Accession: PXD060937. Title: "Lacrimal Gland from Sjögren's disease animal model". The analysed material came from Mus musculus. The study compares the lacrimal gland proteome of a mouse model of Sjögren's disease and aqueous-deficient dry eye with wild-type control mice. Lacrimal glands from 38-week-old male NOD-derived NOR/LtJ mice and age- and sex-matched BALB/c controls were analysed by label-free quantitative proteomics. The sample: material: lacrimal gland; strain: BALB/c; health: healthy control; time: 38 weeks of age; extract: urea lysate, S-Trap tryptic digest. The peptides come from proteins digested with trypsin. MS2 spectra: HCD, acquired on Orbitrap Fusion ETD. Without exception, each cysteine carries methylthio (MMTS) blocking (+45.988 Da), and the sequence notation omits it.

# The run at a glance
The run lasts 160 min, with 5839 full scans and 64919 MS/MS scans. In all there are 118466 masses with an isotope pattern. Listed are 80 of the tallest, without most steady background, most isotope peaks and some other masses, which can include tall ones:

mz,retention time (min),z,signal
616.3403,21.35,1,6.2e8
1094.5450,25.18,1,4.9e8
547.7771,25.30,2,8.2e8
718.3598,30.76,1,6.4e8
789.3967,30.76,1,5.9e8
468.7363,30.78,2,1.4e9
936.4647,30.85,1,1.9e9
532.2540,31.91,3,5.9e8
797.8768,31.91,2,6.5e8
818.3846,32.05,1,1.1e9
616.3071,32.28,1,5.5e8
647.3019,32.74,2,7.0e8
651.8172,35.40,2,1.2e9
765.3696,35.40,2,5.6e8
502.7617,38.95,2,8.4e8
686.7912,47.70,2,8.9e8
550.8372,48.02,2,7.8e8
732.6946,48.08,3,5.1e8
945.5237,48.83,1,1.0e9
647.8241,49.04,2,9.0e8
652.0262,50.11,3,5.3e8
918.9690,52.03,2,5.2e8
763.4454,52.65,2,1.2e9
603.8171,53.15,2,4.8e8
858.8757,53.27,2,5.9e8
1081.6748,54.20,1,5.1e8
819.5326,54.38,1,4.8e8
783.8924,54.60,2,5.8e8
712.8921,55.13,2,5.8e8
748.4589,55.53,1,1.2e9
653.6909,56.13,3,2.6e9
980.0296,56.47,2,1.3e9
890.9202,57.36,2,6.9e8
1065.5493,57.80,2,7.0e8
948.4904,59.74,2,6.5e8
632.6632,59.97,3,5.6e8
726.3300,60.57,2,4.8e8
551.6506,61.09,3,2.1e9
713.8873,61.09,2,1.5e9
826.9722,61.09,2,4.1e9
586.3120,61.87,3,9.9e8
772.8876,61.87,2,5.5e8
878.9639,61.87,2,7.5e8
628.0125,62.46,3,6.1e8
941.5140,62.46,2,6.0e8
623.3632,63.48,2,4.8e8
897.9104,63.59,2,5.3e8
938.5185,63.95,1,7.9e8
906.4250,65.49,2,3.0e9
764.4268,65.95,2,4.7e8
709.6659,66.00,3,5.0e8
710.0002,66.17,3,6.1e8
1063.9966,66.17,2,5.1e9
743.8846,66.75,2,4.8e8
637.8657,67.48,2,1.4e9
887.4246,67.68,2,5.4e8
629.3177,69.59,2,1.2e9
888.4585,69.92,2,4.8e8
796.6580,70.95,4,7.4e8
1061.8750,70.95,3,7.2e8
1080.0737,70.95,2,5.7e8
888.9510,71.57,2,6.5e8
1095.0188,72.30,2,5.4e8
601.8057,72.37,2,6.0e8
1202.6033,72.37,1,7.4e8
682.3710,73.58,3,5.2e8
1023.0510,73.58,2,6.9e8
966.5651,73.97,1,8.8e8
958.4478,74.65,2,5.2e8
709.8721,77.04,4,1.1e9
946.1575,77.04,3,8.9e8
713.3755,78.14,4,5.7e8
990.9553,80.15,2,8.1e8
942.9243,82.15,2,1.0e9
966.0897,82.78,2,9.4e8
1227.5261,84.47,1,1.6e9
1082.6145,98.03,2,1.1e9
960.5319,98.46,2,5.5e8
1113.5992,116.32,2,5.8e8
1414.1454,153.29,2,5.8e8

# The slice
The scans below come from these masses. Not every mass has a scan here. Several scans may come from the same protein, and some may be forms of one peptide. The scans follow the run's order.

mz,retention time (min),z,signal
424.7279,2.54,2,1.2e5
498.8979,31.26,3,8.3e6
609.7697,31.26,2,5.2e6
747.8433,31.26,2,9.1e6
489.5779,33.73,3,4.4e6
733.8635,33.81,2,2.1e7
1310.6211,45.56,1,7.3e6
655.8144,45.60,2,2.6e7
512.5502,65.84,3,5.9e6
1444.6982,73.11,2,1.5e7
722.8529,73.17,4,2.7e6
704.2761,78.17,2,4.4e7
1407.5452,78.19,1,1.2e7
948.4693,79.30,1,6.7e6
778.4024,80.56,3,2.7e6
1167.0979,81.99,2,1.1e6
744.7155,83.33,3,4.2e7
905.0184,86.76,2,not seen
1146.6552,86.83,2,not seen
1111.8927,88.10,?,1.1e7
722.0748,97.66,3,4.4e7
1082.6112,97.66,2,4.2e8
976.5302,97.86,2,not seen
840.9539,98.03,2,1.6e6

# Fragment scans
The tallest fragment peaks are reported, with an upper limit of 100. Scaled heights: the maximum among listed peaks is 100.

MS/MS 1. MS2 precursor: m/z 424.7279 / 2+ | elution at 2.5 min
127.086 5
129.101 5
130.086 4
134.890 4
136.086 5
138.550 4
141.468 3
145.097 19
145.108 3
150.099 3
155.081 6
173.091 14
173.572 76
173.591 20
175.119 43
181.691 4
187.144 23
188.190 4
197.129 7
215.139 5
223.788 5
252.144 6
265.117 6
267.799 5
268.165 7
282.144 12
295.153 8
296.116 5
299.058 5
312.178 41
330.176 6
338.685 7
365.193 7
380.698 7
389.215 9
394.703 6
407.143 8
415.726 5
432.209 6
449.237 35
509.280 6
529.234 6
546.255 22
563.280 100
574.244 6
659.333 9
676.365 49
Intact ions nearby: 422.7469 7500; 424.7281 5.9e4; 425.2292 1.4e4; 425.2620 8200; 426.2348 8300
First choice: ATINHHR, probability 99%
From: Long-chain fatty acid transport protein 2 (Slc27a2, O35488)
Ions assigned: 145.097 [a2], 155.081 [b2-H2O], 173.091 [b2], 175.119 [y1], 187.144 [int. TI-CO], 197.129 [int. TI-H2O], 215.139 [int. TI], 268.165 [b3-H2O], 282.144 [y4++], 295.153 [y2-NH3], 312.178 [y2], 330.176 [y5-NH3++], 338.685 [y5++], 365.193 [int. INH], 380.698 [y6-NH3++], 415.726 [precursor-H2O++], 432.209 [y3-NH3], 449.237 [y3], 546.255 [y4-NH3], 563.280 [y4], 659.333 [y5-NH3], 676.365 [y5]

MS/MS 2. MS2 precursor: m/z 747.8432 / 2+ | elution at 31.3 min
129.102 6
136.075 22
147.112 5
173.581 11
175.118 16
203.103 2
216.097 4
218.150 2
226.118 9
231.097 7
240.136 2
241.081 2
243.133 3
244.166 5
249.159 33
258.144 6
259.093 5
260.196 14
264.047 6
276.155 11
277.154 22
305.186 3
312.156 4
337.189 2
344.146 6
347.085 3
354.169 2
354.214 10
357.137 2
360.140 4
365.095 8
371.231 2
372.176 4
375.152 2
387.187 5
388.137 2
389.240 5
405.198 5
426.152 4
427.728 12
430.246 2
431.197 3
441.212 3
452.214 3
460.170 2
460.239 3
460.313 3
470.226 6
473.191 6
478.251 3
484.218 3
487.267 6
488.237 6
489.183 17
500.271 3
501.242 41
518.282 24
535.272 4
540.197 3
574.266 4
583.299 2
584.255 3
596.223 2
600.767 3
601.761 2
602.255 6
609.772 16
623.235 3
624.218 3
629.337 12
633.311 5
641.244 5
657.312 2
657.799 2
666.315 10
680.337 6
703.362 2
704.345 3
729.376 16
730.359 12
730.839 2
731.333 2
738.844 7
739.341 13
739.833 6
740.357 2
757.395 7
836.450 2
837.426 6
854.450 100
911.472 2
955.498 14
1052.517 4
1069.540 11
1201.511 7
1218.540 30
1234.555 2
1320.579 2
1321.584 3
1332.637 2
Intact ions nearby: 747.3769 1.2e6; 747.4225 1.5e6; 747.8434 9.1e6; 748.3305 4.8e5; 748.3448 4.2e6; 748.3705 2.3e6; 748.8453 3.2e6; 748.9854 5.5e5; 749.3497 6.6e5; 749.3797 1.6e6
First choice: YLCNTPQKPNDR, probability 99%
From: Long-chain fatty acid transport protein 2 (Slc27a2, O35488)
Ions assigned: 136.075 [Y immonium], 175.118 [y1], 216.097 [int. NT], 226.118 [int. PQ], 249.159 [a2], 264.047 [int. CN], 277.154 [b2], 347.085 [int. CNT-H2O], 354.214 [int. PQK], 365.095 [int. CNT], 426.152 [b3], 427.728 [y7++], 441.212 [int. NTPQ], 478.251 [y8++], 484.218 [y4-NH3], 501.242 [y4], 535.272 [y9++], 540.197 [b4], 600.767 [y10-H2O++], 609.772 [y10++], 623.235 [b5-H2O], 624.218 [b5-NH3], 629.337 [y5], 641.244 [b5], 657.312 [y11-H2O++], 657.799 [y11-NH3++], 666.315 [y11++], 680.337 [int. PQKPND], 738.844 [precursor-H2O++], 757.395 [y6], 837.426 [y7-NH3], 854.450 [y7], 955.498 [y8], 1052.517 [y9-NH3], 1069.540 [y9], 1201.511 [y10-NH3], 1218.540 [y10], 1320.579 [b11], 1321.584 [b11 isotope]

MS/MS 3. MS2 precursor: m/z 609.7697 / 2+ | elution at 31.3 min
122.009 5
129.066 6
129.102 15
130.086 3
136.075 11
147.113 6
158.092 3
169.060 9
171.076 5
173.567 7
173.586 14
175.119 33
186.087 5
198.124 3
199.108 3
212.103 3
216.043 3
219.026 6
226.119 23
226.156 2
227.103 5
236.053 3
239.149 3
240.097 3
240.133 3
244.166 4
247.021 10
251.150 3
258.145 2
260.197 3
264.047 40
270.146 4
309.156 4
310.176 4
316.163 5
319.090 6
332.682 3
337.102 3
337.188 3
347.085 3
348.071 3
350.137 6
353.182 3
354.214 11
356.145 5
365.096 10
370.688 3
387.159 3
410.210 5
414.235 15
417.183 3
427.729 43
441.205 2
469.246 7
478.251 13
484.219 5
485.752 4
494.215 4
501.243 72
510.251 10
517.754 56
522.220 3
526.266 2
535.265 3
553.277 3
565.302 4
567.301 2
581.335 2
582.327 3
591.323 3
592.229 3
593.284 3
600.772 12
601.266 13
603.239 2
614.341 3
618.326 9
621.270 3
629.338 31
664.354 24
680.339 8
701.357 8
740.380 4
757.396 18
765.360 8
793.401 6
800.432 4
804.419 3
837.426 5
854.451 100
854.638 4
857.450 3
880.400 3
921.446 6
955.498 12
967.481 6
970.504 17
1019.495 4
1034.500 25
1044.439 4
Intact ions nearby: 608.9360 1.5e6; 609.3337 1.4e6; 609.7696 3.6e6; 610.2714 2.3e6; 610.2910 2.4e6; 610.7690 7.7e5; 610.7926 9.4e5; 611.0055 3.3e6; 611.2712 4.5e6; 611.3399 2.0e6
Compared with scan 2, this peptide measures about 276.15 Da lighter. The two peak together, so the shorter may have broken off the longer in the ion source. The peaks in common include that scan's y1, y4, y5, y6, y7, y7++, y8 and y8++. Shifted by that mass: scan 2's b4 to 264.047 (b2 here), b5 to 365.096 (b3 here).
First choice: CNTPQKPNDR, probability 99%
From: Long-chain fatty acid transport protein 2 (Slc27a2, O35488)
Ions assigned: 122.009 [a1], 158.092 [y1-NH3], 175.119 [y1], 198.124 [int. PQ-CO], 199.108 [int. TP], 212.103 [int. PN], 226.119 [int. PQ], 226.156 [int. KP], 236.053 [a2], 247.021 [b2-NH3], 264.047 [b2], 337.102 [a3], 347.085 [b3-H2O], 348.071 [b3-NH3], 354.214 [int. PQK], 365.096 [b3], 370.688 [y6-NH3++], 387.159 [y3-NH3], 427.729 [y7++], 469.246 [y8-H2O++], 478.251 [y8++], 484.219 [y4-NH3], 501.243 [y4], 526.266 [y9-H2O++], 600.772 [precursor-H2O++], 601.266 [precursor-NH3++], 629.338 [y5], 680.339 [int. PQKPND], 757.396 [y6], 837.426 [y7-NH3], 854.451 [y7], 955.498 [y8]

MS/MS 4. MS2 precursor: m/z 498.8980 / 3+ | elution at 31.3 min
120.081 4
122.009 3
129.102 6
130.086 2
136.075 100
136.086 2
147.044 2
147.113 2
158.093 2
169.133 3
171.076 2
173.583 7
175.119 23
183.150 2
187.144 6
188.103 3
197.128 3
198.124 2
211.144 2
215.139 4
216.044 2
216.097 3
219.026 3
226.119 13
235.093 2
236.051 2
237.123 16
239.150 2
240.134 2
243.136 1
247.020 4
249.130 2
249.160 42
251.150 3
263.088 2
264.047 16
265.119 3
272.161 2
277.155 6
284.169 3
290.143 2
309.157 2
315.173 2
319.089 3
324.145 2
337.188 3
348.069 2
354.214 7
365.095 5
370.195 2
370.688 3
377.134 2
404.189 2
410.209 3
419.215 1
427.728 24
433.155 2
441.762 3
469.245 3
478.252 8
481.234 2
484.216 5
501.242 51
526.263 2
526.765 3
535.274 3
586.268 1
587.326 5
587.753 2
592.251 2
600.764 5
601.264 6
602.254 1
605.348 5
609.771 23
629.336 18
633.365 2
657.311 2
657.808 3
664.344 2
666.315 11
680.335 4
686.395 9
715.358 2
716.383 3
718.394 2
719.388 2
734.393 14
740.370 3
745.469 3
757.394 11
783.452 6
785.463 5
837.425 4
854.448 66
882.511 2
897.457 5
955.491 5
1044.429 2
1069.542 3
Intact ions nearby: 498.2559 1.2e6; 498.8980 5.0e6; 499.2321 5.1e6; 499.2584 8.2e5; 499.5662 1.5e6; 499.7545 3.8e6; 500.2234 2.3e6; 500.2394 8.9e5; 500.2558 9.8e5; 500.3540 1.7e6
Same neutral mass as scan 2, at another charge and at about the same time. The peaks in common include scan 2's y7, y7++, y8, y8++, y9, y9++, y10++ and y11++.
First choice: YLCNTPQKPNDR, probability 99%
From: Long-chain fatty acid transport protein 2 (Slc27a2, O35488)
Ions assigned: 136.075 [Y immonium], 158.093 [y1-NH3], 175.119 [y1], 188.103 [int. NT-CO], 198.124 [int. PQ-CO], 216.097 [int. NT], 226.119 [int. PQ], 235.093 [int. LC-CO], 236.051 [int. CN-CO], 249.160 [a2], 263.088 [int. LC], 264.047 [int. CN], 277.155 [b2], 290.143 [y2], 315.173 [y5++], 354.214 [int. PQK], 365.095 [int. CNT], 370.195 [y6-H2O++], 370.688 [y6-NH3++], 377.134 [int. LCN], 404.189 [y3], 419.215 [y7-NH3++], 427.728 [y7++], 469.245 [y8-H2O++], 478.252 [y8++], 484.216 [y4-NH3], 501.242 [y4], 526.263 [y9-H2O++], 526.765 [y9-NH3++], 535.274 [y9++], 600.764 [y10-H2O++], 601.264 [y10-NH3++], 609.771 [y10++], 629.336 [y5], 657.311 [y11-H2O++], 657.808 [y11-H2O++ isotope], 666.315 [y11++], 680.335 [int. PQKPND], 740.370 [y6-NH3], 757.394 [y6], 837.425 [y7-NH3], 854.448 [y7], 955.491 [y8], 1069.542 [y9]

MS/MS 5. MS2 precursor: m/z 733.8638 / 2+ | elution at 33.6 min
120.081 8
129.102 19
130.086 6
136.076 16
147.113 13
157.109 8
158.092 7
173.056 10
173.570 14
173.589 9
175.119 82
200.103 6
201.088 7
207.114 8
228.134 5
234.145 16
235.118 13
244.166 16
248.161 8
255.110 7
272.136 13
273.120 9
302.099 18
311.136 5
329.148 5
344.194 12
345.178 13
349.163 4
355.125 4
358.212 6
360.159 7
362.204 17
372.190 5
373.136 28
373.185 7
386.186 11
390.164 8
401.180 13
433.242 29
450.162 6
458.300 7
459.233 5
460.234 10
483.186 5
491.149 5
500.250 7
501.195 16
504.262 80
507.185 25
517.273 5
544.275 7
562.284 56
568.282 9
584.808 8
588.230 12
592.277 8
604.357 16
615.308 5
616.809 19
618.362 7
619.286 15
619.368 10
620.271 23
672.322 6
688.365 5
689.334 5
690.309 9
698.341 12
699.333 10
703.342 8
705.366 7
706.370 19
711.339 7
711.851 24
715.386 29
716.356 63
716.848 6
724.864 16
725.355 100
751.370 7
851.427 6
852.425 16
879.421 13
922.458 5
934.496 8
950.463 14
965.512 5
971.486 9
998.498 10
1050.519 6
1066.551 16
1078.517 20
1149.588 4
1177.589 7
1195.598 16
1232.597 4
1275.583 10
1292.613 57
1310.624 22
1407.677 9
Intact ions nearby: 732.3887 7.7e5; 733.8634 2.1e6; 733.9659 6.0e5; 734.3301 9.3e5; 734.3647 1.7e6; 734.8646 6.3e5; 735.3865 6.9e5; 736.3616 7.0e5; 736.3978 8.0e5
First choice: RDETLTYAQVDR, probability 99%
From: Long-chain fatty acid transport protein 2 (Slc27a2, O35488)
Ions assigned: 136.076 [Y immonium], 157.109 [y1-H2O], 158.092 [y1-NH3], 175.119 [y1], 255.110 [b2-NH3], 272.136 [b2], 273.120 [y2-NH3], 372.190 [y3-NH3], 373.185 [a3], 401.180 [b3], 500.250 [y4-NH3], 517.273 [y4], 615.308 [b5], 688.365 [a6], 698.341 [b6-H2O], 699.333 [b6-NH3], 716.356 [b6], 724.864 [precursor-H2O++], 725.355 [precursor-NH3++], 751.370 [y6], 851.427 [a7], 852.425 [y7], 879.421 [b7], 922.458 [a8], 950.463 [b8], 965.512 [y8], 1050.519 [a9], 1066.551 [y9], 1078.517 [b9], 1149.588 [a10], 1177.589 [b10], 1195.598 [y10], 1275.583 [b11-NH3], 1292.613 [b11], 1310.624 [y11]

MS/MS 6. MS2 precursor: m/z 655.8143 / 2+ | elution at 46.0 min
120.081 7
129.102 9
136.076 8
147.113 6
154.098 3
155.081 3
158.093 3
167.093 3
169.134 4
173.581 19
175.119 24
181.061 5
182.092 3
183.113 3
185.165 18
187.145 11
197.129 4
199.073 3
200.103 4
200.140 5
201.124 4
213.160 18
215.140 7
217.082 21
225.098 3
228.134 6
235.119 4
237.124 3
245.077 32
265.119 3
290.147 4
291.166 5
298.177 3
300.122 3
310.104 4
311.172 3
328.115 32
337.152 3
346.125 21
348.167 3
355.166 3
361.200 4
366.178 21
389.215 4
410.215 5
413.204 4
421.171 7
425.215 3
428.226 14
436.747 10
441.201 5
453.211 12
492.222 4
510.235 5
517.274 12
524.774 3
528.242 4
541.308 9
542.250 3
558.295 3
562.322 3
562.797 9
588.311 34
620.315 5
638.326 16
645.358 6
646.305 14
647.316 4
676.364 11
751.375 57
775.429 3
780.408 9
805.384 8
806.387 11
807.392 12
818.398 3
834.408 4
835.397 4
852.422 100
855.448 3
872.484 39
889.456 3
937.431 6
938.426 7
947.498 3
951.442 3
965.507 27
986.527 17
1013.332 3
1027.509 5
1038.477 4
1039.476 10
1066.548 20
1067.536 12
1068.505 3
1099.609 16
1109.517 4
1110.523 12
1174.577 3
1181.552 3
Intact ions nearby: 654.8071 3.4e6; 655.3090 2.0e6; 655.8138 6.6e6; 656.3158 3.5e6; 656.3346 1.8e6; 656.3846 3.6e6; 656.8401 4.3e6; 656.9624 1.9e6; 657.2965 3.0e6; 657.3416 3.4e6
Relative to scan 5, the neutral mass is about 156.10 Da lighter. Recurring here: that scan's y1, y4, y6, y7, y8 and y9. Shifted by that mass: scan 5's b3 to 245.077 (b2 here).
First choice: DETLTYAQVDR, probability 99%
From: Long-chain fatty acid transport protein 2 (Slc27a2, O35488)
Ions assigned: 136.076 [Y immonium], 158.093 [y1-NH3], 175.119 [y1], 187.145 [int. TL-CO], 197.129 [int. TL-H2O], 200.103 [int. AQ], 200.140 [int. QV-CO], 215.140 [int. TL], 217.082 [a2], 228.134 [int. QV], 237.124 [int. TY-CO], 245.077 [b2], 265.119 [int. TY], 290.147 [y2], 328.115 [b3-H2O], 346.125 [b3], 389.215 [y3], 441.201 [b4-H2O], 517.274 [y4], 524.774 [y9-H2O++], 542.250 [b5-H2O], 588.311 [y5], 751.375 [y6], 834.408 [y7-H2O], 835.397 [y7-NH3], 852.422 [y7], 947.498 [y8-H2O], 965.507 [y8], 1066.548 [y9]

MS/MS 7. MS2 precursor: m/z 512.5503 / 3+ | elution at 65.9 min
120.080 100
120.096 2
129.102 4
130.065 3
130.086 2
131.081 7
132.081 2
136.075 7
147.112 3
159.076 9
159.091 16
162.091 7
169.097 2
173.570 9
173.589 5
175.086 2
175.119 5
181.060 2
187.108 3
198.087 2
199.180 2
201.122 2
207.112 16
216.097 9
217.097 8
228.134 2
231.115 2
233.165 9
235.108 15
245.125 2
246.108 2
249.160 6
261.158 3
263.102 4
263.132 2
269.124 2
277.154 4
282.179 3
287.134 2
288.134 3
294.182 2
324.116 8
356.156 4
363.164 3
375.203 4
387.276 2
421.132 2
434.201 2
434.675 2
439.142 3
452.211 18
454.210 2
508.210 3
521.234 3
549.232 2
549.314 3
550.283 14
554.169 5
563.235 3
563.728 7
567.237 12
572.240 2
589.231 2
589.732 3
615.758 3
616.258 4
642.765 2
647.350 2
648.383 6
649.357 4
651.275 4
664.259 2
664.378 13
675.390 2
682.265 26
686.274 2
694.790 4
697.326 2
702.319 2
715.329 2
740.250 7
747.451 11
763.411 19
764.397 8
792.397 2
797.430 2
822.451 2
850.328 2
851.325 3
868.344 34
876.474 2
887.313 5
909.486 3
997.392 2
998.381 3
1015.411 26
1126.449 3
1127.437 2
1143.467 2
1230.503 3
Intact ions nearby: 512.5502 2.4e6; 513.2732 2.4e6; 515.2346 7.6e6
First choice: FSASQFWDDCRK, probability 99%
From: Long-chain fatty acid transport protein 2 (Slc27a2, O35488)
Ions assigned: 120.080 [F immonium], 129.102 [y1-H2O], 130.086 [y1-NH3], 131.081 [int. SA-CO], 147.112 [y1], 159.076 [int. SA], 159.091 [W immonium], 198.087 [int. SQ-H2O], 207.112 [a2], 216.097 [int. SQ], 217.097 [b2-H2O], 235.108 [b2], 246.108 [int. SAS], 269.124 [int. ASQ-H2O], 287.134 [int. ASQ], 288.134 [b3-H2O], 363.164 [int. SQF], 421.132 [int. DCR], 434.201 [y3-H2O], 434.675 [y6++], 452.211 [y3], 508.210 [y7++], 521.234 [b5], 549.232 [y4-H2O], 563.235 [y8-H2O++], 563.728 [y8-NH3++], 567.237 [y4], 572.240 [y8++], 615.758 [y9++], 616.258 [y9++ isotope], 642.765 [y10-NH3++], 651.275 [y10++], 664.259 [y5-H2O], 682.265 [y5], 694.790 [y11++], 850.328 [y6-H2O], 851.325 [y6-NH3], 868.344 [y6], 998.381 [y7-NH3], 1015.411 [y7], 1126.449 [y8-NH3], 1143.467 [y8], 1230.503 [y9]

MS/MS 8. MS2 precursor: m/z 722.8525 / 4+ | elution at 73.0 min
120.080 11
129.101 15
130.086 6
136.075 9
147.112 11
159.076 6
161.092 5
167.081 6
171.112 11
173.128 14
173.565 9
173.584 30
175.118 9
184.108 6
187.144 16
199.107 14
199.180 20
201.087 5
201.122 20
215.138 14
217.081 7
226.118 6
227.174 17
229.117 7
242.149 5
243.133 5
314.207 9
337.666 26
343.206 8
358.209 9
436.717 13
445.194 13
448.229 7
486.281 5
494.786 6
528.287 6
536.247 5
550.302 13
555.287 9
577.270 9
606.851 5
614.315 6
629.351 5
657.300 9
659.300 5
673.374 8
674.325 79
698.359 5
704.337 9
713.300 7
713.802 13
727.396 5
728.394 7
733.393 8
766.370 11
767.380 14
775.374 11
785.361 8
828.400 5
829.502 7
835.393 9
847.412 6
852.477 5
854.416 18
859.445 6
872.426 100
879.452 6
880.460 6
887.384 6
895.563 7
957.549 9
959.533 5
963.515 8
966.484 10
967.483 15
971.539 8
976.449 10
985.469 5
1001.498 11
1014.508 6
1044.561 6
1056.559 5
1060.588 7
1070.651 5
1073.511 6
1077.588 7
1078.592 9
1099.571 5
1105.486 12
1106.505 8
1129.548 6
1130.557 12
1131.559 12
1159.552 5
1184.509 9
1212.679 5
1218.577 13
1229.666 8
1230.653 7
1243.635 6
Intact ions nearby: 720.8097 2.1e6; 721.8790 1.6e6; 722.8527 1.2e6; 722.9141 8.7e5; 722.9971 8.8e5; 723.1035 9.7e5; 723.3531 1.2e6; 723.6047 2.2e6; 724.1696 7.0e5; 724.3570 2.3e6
First choice: TSNTNGVDTILDKVDGVSAEPTPESWR, probability 90%
From: Long-chain fatty acid transport protein 2 (Slc27a2, O35488)
Ions assigned: 161.092 [a2], 175.118 [y1], 337.666 [y5++], 436.717 [y7++], 448.229 [y3], 577.270 [y4], 657.300 [y5-NH3], 674.325 [y5], 775.374 [y6], 854.416 [y7-H2O], 872.426 [y7]

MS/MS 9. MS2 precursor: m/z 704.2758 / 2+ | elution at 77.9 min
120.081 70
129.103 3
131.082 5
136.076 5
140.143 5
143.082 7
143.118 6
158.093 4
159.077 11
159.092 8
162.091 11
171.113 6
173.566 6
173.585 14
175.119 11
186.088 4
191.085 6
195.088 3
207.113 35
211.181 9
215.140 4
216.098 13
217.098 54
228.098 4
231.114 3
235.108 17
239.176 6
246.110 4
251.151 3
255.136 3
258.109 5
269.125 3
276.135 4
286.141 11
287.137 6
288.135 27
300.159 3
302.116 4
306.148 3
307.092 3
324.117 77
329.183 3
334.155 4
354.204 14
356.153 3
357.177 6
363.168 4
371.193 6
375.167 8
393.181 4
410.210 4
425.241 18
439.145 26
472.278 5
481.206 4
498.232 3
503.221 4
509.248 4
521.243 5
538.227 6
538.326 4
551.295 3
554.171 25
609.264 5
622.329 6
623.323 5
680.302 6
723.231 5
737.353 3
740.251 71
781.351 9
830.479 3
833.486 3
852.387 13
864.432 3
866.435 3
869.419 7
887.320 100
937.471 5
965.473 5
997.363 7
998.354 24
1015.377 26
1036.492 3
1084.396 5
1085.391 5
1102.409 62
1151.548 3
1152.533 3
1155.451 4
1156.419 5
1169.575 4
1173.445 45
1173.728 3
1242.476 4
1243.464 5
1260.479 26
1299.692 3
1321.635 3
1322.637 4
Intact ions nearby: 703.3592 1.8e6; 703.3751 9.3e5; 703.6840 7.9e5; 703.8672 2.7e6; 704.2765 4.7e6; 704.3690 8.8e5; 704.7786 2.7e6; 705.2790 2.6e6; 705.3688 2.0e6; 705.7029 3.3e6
Compared with scan 7, this peptide measures about 128.09 Da lighter. The peaks in common include that scan's b2. Shifted by that mass: that scan's y3 to 324.117 (y2 here), y4 to 439.145 (y3 here), y5 to 554.171 (y4 here), y6 to 740.251 (y5 here), y7 to 887.320 (y6 here).
First choice: FSASQFWDDCR, probability 99%
From: Long-chain fatty acid transport protein 2 (Slc27a2, O35488)
Ions assigned: 120.081 [F immonium], 131.082 [int. SA-CO], 158.093 [y1-NH3], 159.077 [int. SA], 159.092 [W immonium], 175.119 [y1], 207.113 [a2], 216.098 [int. SQ], 217.098 [b2-H2O], 228.098 [int. SAS-H2O], 235.108 [b2], 246.110 [int. SAS], 269.125 [int. ASQ-H2O], 276.135 [int. QF], 287.137 [int. ASQ], 288.135 [b3-H2O], 302.116 [int. WD], 306.148 [b3], 307.092 [y2-NH3], 324.117 [y2], 334.155 [int. FW], 363.168 [int. SQF], 375.167 [b4-H2O], 393.181 [b4], 439.145 [y3], 503.221 [b5-H2O], 554.171 [y4], 723.231 [y5-NH3], 740.251 [y5], 887.320 [y6], 997.363 [y7-H2O], 998.354 [y7-NH3], 1015.377 [y7], 1084.396 [y8-H2O], 1085.391 [y8-NH3], 1102.409 [y8], 1156.419 [y9-NH3], 1173.445 [y9], 1242.476 [y10-H2O], 1243.464 [y10-NH3], 1260.479 [y10]

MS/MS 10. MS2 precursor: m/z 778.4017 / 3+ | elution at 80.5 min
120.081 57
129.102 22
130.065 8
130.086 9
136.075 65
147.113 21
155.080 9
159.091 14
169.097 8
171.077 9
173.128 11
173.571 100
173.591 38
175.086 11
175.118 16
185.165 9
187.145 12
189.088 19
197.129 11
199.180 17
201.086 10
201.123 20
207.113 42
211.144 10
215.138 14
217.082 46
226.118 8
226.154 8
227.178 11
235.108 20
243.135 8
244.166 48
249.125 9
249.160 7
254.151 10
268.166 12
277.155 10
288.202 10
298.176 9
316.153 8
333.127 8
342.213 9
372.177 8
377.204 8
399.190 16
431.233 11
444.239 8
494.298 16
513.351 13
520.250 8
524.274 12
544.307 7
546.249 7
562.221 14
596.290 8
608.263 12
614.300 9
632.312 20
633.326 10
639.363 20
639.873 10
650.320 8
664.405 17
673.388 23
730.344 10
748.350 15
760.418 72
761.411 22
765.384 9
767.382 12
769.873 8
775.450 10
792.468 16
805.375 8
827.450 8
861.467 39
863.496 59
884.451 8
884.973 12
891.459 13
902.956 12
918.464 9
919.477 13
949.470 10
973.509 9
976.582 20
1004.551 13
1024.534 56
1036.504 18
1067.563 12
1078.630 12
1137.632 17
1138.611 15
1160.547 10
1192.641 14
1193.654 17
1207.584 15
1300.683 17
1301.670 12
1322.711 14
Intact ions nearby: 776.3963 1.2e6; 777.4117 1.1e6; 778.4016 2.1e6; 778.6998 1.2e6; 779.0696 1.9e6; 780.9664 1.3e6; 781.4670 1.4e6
First choice: SEVTFTTPAVYIYTSGTTGLPK, probability 90%
From: Long-chain fatty acid transport protein 2 (Slc27a2, O35488)
Ions assigned: 120.081 [F immonium], 129.102 [y1-H2O], 130.086 [y1-NH3], 136.075 [Y immonium], 147.113 [y1], 189.088 [a2], 217.082 [b2], 226.154 [y2-H2O], 244.166 [y2], 249.160 [y5-H2O++], 268.166 [int. PAV], 316.153 [b3], 399.190 [b4-H2O], 431.233 [y9++], 546.249 [b5-H2O], 673.388 [y7], 748.350 [b7-H2O], 760.418 [y8], 861.467 [y9], 1024.534 [y10], 1137.632 [y11], 1300.683 [y12]

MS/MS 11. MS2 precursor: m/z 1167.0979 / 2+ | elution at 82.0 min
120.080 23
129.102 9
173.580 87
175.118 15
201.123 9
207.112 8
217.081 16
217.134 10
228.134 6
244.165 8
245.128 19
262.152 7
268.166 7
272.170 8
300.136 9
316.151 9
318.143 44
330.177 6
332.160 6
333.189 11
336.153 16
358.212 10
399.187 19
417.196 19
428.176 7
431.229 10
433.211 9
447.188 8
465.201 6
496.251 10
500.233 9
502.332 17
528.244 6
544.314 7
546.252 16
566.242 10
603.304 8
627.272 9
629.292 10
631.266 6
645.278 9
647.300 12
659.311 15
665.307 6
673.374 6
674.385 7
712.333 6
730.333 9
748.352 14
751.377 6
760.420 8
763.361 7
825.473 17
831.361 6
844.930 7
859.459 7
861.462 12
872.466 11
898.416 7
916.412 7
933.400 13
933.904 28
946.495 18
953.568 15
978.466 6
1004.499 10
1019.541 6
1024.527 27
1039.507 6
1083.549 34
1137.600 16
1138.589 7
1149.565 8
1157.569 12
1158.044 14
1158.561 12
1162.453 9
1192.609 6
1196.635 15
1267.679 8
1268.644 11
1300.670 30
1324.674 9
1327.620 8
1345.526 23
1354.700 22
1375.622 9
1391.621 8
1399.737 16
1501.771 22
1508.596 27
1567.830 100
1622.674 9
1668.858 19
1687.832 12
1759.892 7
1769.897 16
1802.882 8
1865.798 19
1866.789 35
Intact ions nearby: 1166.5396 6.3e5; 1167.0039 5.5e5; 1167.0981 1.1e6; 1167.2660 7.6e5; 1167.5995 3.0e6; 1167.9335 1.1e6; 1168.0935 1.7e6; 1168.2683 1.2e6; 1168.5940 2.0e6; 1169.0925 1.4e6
Same neutral mass as scan 10, at another charge, but 2 min later. Shared peaks include that scan's b2, b3, y2, y7, y8, y9, y10 and y12.
First choice: SEVTFTTPAVYIYTSGTTGLPK, probability 99%
From: Long-chain fatty acid transport protein 2 (Slc27a2, O35488)
Ions assigned: 120.080 [F immonium], 129.102 [y1-H2O], 217.081 [b2], 244.165 [y2], 268.166 [int. PAV], 316.151 [b3], 399.187 [b4-H2O], 417.196 [b4], 431.229 [int. PAVY], 544.314 [int. PAVYI], 546.252 [b5-H2O], 647.300 [b6-H2O], 665.307 [b6], 673.374 [y7], 748.352 [b7-H2O], 760.420 [y8], 861.462 [y9], 1024.527 [y10], 1137.600 [y11], 1158.561 [precursor-NH3++], 1300.670 [y12], 1399.737 [y13], 1567.830 [y15], 1668.858 [y16], 1769.897 [y17]

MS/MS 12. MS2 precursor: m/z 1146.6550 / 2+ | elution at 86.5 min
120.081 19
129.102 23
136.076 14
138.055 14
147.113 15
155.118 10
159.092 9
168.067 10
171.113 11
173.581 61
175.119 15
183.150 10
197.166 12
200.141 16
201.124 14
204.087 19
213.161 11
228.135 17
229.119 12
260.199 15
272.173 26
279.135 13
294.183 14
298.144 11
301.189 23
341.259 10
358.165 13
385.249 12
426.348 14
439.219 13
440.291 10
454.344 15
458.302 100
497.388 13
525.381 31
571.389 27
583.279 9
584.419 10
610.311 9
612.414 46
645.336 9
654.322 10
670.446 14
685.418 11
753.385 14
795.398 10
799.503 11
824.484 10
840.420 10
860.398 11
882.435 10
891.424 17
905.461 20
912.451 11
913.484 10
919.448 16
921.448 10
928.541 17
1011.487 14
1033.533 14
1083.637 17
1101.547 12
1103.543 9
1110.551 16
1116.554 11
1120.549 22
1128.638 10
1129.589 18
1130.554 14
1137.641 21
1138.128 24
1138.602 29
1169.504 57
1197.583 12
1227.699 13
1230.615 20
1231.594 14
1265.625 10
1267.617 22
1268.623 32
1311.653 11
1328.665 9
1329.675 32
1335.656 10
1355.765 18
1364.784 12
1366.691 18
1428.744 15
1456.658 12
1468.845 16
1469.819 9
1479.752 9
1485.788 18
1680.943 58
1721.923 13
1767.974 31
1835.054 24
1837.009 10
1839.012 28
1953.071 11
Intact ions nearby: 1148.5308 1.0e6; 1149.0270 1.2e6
First choice: KVLLASPDLQEAVEEVLPTLK, probability 99%
From: Long-chain fatty acid transport protein 2 (Slc27a2, O35488)
Ions assigned: 129.102 [y1-H2O], 147.113 [y1], 260.199 [y2], 341.259 [b3], 358.165 [int. VEE], 385.249 [int. LLAS], 426.348 [a4], 440.291 [y4-H2O], 454.344 [b4], 458.302 [y4], 497.388 [a5], 525.381 [b5], 571.389 [y5], 583.279 [int. PDLQE], 584.419 [a6], 612.414 [b6], 670.446 [y6], 799.503 [y7], 824.484 [b8], 928.541 [y8], 1137.641 [precursor-H2O++], 1227.699 [y11], 1355.765 [y12], 1364.784 [b13], 1468.845 [y13], 1680.943 [y15], 1721.923 [b16], 1767.974 [y16], 1835.054 [b17], 1839.012 [y17]

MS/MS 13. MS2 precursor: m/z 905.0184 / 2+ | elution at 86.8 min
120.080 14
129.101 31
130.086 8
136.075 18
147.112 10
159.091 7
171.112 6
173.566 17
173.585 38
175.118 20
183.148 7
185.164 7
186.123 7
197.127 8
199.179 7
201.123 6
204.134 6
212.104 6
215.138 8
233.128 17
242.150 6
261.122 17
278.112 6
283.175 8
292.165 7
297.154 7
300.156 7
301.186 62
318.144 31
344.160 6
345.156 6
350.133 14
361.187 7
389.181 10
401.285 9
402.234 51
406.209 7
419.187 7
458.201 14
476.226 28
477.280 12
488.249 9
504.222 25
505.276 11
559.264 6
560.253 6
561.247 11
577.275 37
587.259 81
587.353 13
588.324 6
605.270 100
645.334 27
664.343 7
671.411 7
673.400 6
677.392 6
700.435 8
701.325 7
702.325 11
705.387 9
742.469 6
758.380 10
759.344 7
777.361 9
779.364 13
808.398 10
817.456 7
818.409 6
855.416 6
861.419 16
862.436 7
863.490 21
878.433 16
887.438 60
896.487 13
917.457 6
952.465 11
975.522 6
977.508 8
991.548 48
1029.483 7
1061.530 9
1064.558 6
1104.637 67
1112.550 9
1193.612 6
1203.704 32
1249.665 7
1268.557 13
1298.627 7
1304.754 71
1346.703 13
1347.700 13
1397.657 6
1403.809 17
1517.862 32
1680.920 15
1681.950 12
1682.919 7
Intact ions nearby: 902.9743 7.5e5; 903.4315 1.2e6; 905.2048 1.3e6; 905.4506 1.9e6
First choice: KYNVTVIQYIGELLR, probability 99%
From: Long-chain fatty acid transport protein 2 (Slc27a2, O35488)
Ions assigned: 136.075 [Y immonium], 175.118 [y1], 292.165 [b2], 300.156 [int. IGE], 389.181 [b3-NH3], 401.285 [y3], 406.209 [b3], 477.280 [a4], 488.249 [b4-NH3], 505.276 [b4], 587.353 [y5], 677.392 [a6], 700.435 [y6], 705.387 [b6], 863.490 [y7], 896.487 [precursor-NH3++], 991.548 [y8], 1104.637 [y9], 1203.704 [y10], 1304.754 [y11], 1403.809 [y12], 1517.862 [y13], 1680.920 [y14]

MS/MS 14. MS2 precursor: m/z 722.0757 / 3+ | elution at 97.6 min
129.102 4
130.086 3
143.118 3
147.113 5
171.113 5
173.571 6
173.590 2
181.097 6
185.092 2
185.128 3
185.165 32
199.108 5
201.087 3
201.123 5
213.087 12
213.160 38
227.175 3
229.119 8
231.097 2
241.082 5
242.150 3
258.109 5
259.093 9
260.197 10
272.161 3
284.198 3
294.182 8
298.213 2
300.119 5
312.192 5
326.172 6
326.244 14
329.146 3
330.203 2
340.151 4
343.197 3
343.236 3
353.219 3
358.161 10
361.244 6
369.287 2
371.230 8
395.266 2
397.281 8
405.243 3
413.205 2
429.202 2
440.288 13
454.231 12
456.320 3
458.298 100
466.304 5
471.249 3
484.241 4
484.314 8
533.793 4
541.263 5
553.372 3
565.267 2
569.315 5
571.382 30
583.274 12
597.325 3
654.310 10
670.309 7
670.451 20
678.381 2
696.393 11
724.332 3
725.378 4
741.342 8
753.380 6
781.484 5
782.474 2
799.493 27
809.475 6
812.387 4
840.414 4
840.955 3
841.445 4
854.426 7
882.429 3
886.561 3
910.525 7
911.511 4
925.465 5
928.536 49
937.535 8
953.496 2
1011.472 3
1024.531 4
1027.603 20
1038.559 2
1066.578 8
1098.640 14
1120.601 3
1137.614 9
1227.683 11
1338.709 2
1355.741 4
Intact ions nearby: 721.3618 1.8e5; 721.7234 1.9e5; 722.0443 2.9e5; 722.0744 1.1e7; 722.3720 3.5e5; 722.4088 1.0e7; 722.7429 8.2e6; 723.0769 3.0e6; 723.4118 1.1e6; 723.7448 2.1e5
Against scan 12, the neutral mass is about 128.09 Da lighter. Recurring here: scan 12's y2, y4, y5, y6, y7, y8, y11 and y12. Moved by the same mass: that scan's b5 to 397.281 (b4 here), b6 to 484.314 (b5 here), b8 to 696.393 (b7 here).
First choice: VLLASPDLQEAVEEVLPTLK, probability 99%
From: Long-chain fatty acid transport protein 2 (Slc27a2, O35488)
Ions assigned: 129.102 [y1-H2O], 130.086 [y1-NH3], 143.118 [int. AV-CO], 147.113 [y1], 171.113 [int. AV], 181.097 [int. PT-H2O], 185.092 [int. SP], 185.128 [int. LA], 185.165 [a2], 199.108 [int. PT], 201.087 [int. EA], 201.123 [int. DL-CO], 213.087 [int. PD], 213.160 [b2], 227.175 [int. LL], 229.119 [int. DL], 231.097 [int. EE-CO], 241.082 [int. EE-H2O], 242.150 [int. LQ], 258.109 [int. QE], 259.093 [int. EE], 260.197 [y2], 272.161 [int. LAS], 294.182 [int. LPT-H2O], 298.213 [int. LLA], 300.119 [int. SPD], 312.192 [int. LPT], 326.172 [int. PDL], 326.244 [b3], 329.146 [int. QEA], 340.151 [int. VEE-H2O], 343.236 [y3-H2O], 358.161 [int. VEE], 361.244 [y3], 369.287 [a4], 397.281 [b4], 413.205 [int. SPDL], 429.202 [int. EAVE], 440.288 [y4-H2O], 454.231 [int. PDLQ], 456.320 [a5], 458.298 [y4], 466.304 [b5-H2O], 471.249 [int. EEVL], 484.314 [b5], 553.372 [y5-H2O], 571.382 [y5], 583.274 [int. PDLQE], 654.310 [int. PDLQEA], 670.451 [y6], 678.381 [y12++], 696.393 [b7], 781.484 [y7-H2O], 799.493 [y7], 809.475 [b8], 840.955 [y15++], 910.525 [y8-H2O], 911.511 [y8-NH3], 928.536 [y8], 937.535 [b9], 1027.603 [y9], 1066.578 [b10], 1098.640 [y10], 1137.614 [b11], 1227.683 [y11], 1338.709 [y12-NH3], 1355.741 [y12]

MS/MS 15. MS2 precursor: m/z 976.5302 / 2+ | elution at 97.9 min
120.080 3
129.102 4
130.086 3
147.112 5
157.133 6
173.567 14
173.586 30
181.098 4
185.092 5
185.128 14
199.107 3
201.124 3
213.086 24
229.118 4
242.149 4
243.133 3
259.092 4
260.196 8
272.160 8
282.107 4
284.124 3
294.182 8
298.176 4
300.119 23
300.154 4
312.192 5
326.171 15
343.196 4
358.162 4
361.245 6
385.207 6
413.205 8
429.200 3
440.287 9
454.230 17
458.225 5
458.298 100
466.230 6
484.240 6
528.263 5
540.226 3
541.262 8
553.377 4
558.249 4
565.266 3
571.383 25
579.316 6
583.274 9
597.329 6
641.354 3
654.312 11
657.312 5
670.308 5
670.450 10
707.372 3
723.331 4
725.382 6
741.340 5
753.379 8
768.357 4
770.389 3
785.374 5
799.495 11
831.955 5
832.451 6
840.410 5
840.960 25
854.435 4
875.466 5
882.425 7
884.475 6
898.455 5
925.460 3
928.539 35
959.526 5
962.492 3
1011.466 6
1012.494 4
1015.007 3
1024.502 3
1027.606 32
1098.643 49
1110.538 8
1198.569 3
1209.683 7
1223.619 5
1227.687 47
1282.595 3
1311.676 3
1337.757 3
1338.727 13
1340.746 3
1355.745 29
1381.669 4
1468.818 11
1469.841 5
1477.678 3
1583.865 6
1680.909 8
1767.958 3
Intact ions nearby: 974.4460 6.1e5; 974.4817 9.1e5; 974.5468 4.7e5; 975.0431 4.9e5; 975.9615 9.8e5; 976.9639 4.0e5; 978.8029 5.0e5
Relative to scan 14, the neutral mass is about 212.16 Da lighter. Shared peaks include that scan's y6, y7, y8, y9, y10, y11, y12 and y15++. Shifted by that mass: scan 14's b4 to 185.128 (b2 here), b5 to 272.160 (b3 here), b7 to 484.240 (b5 here), b8 to 597.329 (b6 here), b9 to 725.382 (b7 here).
First choice: LASPDLQEAVEEVLPTLK, probability 99%
From: Long-chain fatty acid transport protein 2 (Slc27a2, O35488)
Ions assigned: 129.102 [y1-H2O], 130.086 [y1-NH3], 147.112 [y1], 157.133 [a2], 181.098 [int. PT-H2O], 185.092 [int. SP], 185.128 [b2], 199.107 [int. PT], 201.124 [int. DL-CO], 213.086 [int. PD], 229.118 [int. DL], 242.149 [int. LQ], 259.092 [int. EE], 260.196 [y2], 272.160 [b3], 282.107 [int. SPD-H2O], 294.182 [int. LPT-H2O], 300.119 [int. SPD], 300.154 [int. EAV], 312.192 [int. LPT], 326.171 [int. PDL], 358.162 [int. VEE], 361.245 [y3], 413.205 [int. SPDL], 429.200 [int. EAVE], 440.287 [y4-H2O], 454.230 [int. PDLQ], 458.298 [y4], 466.230 [b5-H2O], 484.240 [b5], 553.377 [y5-H2O], 571.383 [y5], 579.316 [b6-H2O], 583.274 [int. PDLQE], 597.329 [b6], 654.312 [int. PDLQEA], 670.450 [y6], 707.372 [b7-H2O], 725.382 [b7], 799.495 [y7], 831.955 [y15-H2O++], 832.451 [y15-NH3++], 840.960 [y15++], 854.435 [b8], 875.466 [y16-H2O++], 884.475 [y16++], 925.460 [b9], 928.539 [y8], 1027.606 [y9], 1098.643 [y10], 1209.683 [y11-H2O], 1227.687 [y11], 1338.727 [y12-NH3], 1355.745 [y12], 1381.669 [b13], 1468.818 [y13], 1583.865 [y14], 1680.909 [y15], 1767.958 [y16]

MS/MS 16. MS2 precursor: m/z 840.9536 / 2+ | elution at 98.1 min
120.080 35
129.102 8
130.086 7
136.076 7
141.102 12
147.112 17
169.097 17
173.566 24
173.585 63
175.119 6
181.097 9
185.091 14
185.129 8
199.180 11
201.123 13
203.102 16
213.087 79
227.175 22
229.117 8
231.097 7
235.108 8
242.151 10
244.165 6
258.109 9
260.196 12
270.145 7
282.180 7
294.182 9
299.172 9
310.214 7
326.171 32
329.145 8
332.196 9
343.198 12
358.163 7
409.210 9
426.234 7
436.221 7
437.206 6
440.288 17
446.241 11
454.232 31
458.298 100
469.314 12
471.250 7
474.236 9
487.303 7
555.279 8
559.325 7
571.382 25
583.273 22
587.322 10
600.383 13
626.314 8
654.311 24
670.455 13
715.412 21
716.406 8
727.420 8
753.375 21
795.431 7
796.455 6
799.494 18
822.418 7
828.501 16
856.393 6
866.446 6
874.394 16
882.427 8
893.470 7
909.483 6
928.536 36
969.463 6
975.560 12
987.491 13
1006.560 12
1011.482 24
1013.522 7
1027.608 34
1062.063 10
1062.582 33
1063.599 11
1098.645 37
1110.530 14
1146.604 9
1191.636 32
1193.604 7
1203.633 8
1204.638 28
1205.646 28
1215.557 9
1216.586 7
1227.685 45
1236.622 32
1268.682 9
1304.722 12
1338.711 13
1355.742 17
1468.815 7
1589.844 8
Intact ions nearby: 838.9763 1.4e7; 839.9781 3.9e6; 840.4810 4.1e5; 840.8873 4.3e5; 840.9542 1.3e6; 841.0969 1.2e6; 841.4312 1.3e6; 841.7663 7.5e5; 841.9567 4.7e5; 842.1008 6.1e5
Against scan 15, this peptide measures about 271.15 Da lighter. Shared peaks include that scan's y6, y7, y8, y9, y10, y11, y12 and y13. Moved by the same mass: that scan's b5 to 213.087 (b2 here), b6 to 326.171 (b3 here), b7 to 454.232 (b4 here), b8 to 583.273 (b5 here), b9 to 654.311 (b6 here).
First choice: PDLQEAVEEVLPTLK, probability 99%
From: Long-chain fatty acid transport protein 2 (Slc27a2, O35488)
Ions assigned: 129.102 [y1-H2O], 130.086 [y1-NH3], 147.112 [y1], 185.091 [a2], 201.123 [int. DL-CO], 213.087 [b2], 229.117 [int. DL], 242.151 [int. LQ], 258.109 [int. QE], 260.196 [y2], 310.214 [int. VLP], 326.171 [b3], 329.145 [int. QEA], 358.163 [int. VEE], 426.234 [a4], 436.221 [b4-H2O], 437.206 [b4-NH3], 440.288 [y4-H2O], 454.232 [b4], 458.298 [y4], 555.279 [a5], 571.382 [y5], 583.273 [b5], 626.314 [a6], 654.311 [b6], 670.455 [y6], 753.375 [b7], 799.494 [y7], 882.427 [b8], 928.536 [y8], 1011.482 [b9], 1027.608 [y9], 1098.645 [y10], 1110.530 [b10], 1227.685 [y11], 1338.711 [y12-NH3], 1355.742 [y12], 1468.815 [y13]

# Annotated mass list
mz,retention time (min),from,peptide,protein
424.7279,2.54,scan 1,ATINHHR,Slc27a2
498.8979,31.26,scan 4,YLCNTPQKPNDR,Slc27a2
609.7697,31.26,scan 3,CNTPQKPNDR,Slc27a2
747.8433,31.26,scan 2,YLCNTPQKPNDR,Slc27a2
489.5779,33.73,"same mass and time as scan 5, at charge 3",RDETLTYAQVDR,Slc27a2
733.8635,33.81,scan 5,RDETLTYAQVDR,Slc27a2
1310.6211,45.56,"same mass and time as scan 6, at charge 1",DETLTYAQVDR,Slc27a2
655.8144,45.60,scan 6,DETLTYAQVDR,Slc27a2
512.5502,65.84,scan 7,FSASQFWDDCRK,Slc27a2
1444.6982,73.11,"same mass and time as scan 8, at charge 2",TSNTNGVDTILDKVDGVSAEPTPESWR,Slc27a2
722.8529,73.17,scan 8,TSNTNGVDTILDKVDGVSAEPTPESWR,Slc27a2
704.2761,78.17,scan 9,FSASQFWDDCR,Slc27a2
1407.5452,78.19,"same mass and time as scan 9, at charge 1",FSASQFWDDCR,Slc27a2
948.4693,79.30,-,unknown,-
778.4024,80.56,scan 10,SEVTFTTPAVYIYTSGTTGLPK,Slc27a2
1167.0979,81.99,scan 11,SEVTFTTPAVYIYTSGTTGLPK,Slc27a2
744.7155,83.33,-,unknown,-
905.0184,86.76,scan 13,KYNVTVIQYIGELLR,Slc27a2
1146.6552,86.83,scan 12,KVLLASPDLQEAVEEVLPTLK,Slc27a2
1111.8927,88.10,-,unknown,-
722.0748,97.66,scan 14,VLLASPDLQEAVEEVLPTLK,Slc27a2
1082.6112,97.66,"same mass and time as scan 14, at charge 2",VLLASPDLQEAVEEVLPTLK,Slc27a2
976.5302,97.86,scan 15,LASPDLQEAVEEVLPTLK,Slc27a2
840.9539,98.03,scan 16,PDLQEAVEEVLPTLK,Slc27a2

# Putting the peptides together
- Scans 1, 2, 3, 4, 5, 6, 7, 8, 9, 10, 11, 12, 13, 14, 15 and 16: 14 peptides of Long-chain fatty acid transport protein 2 (Slc27a2, O35488). These scans cover residues 75-86, 153-173, 185-233, 235-241 and 292-329 of its 620 residues.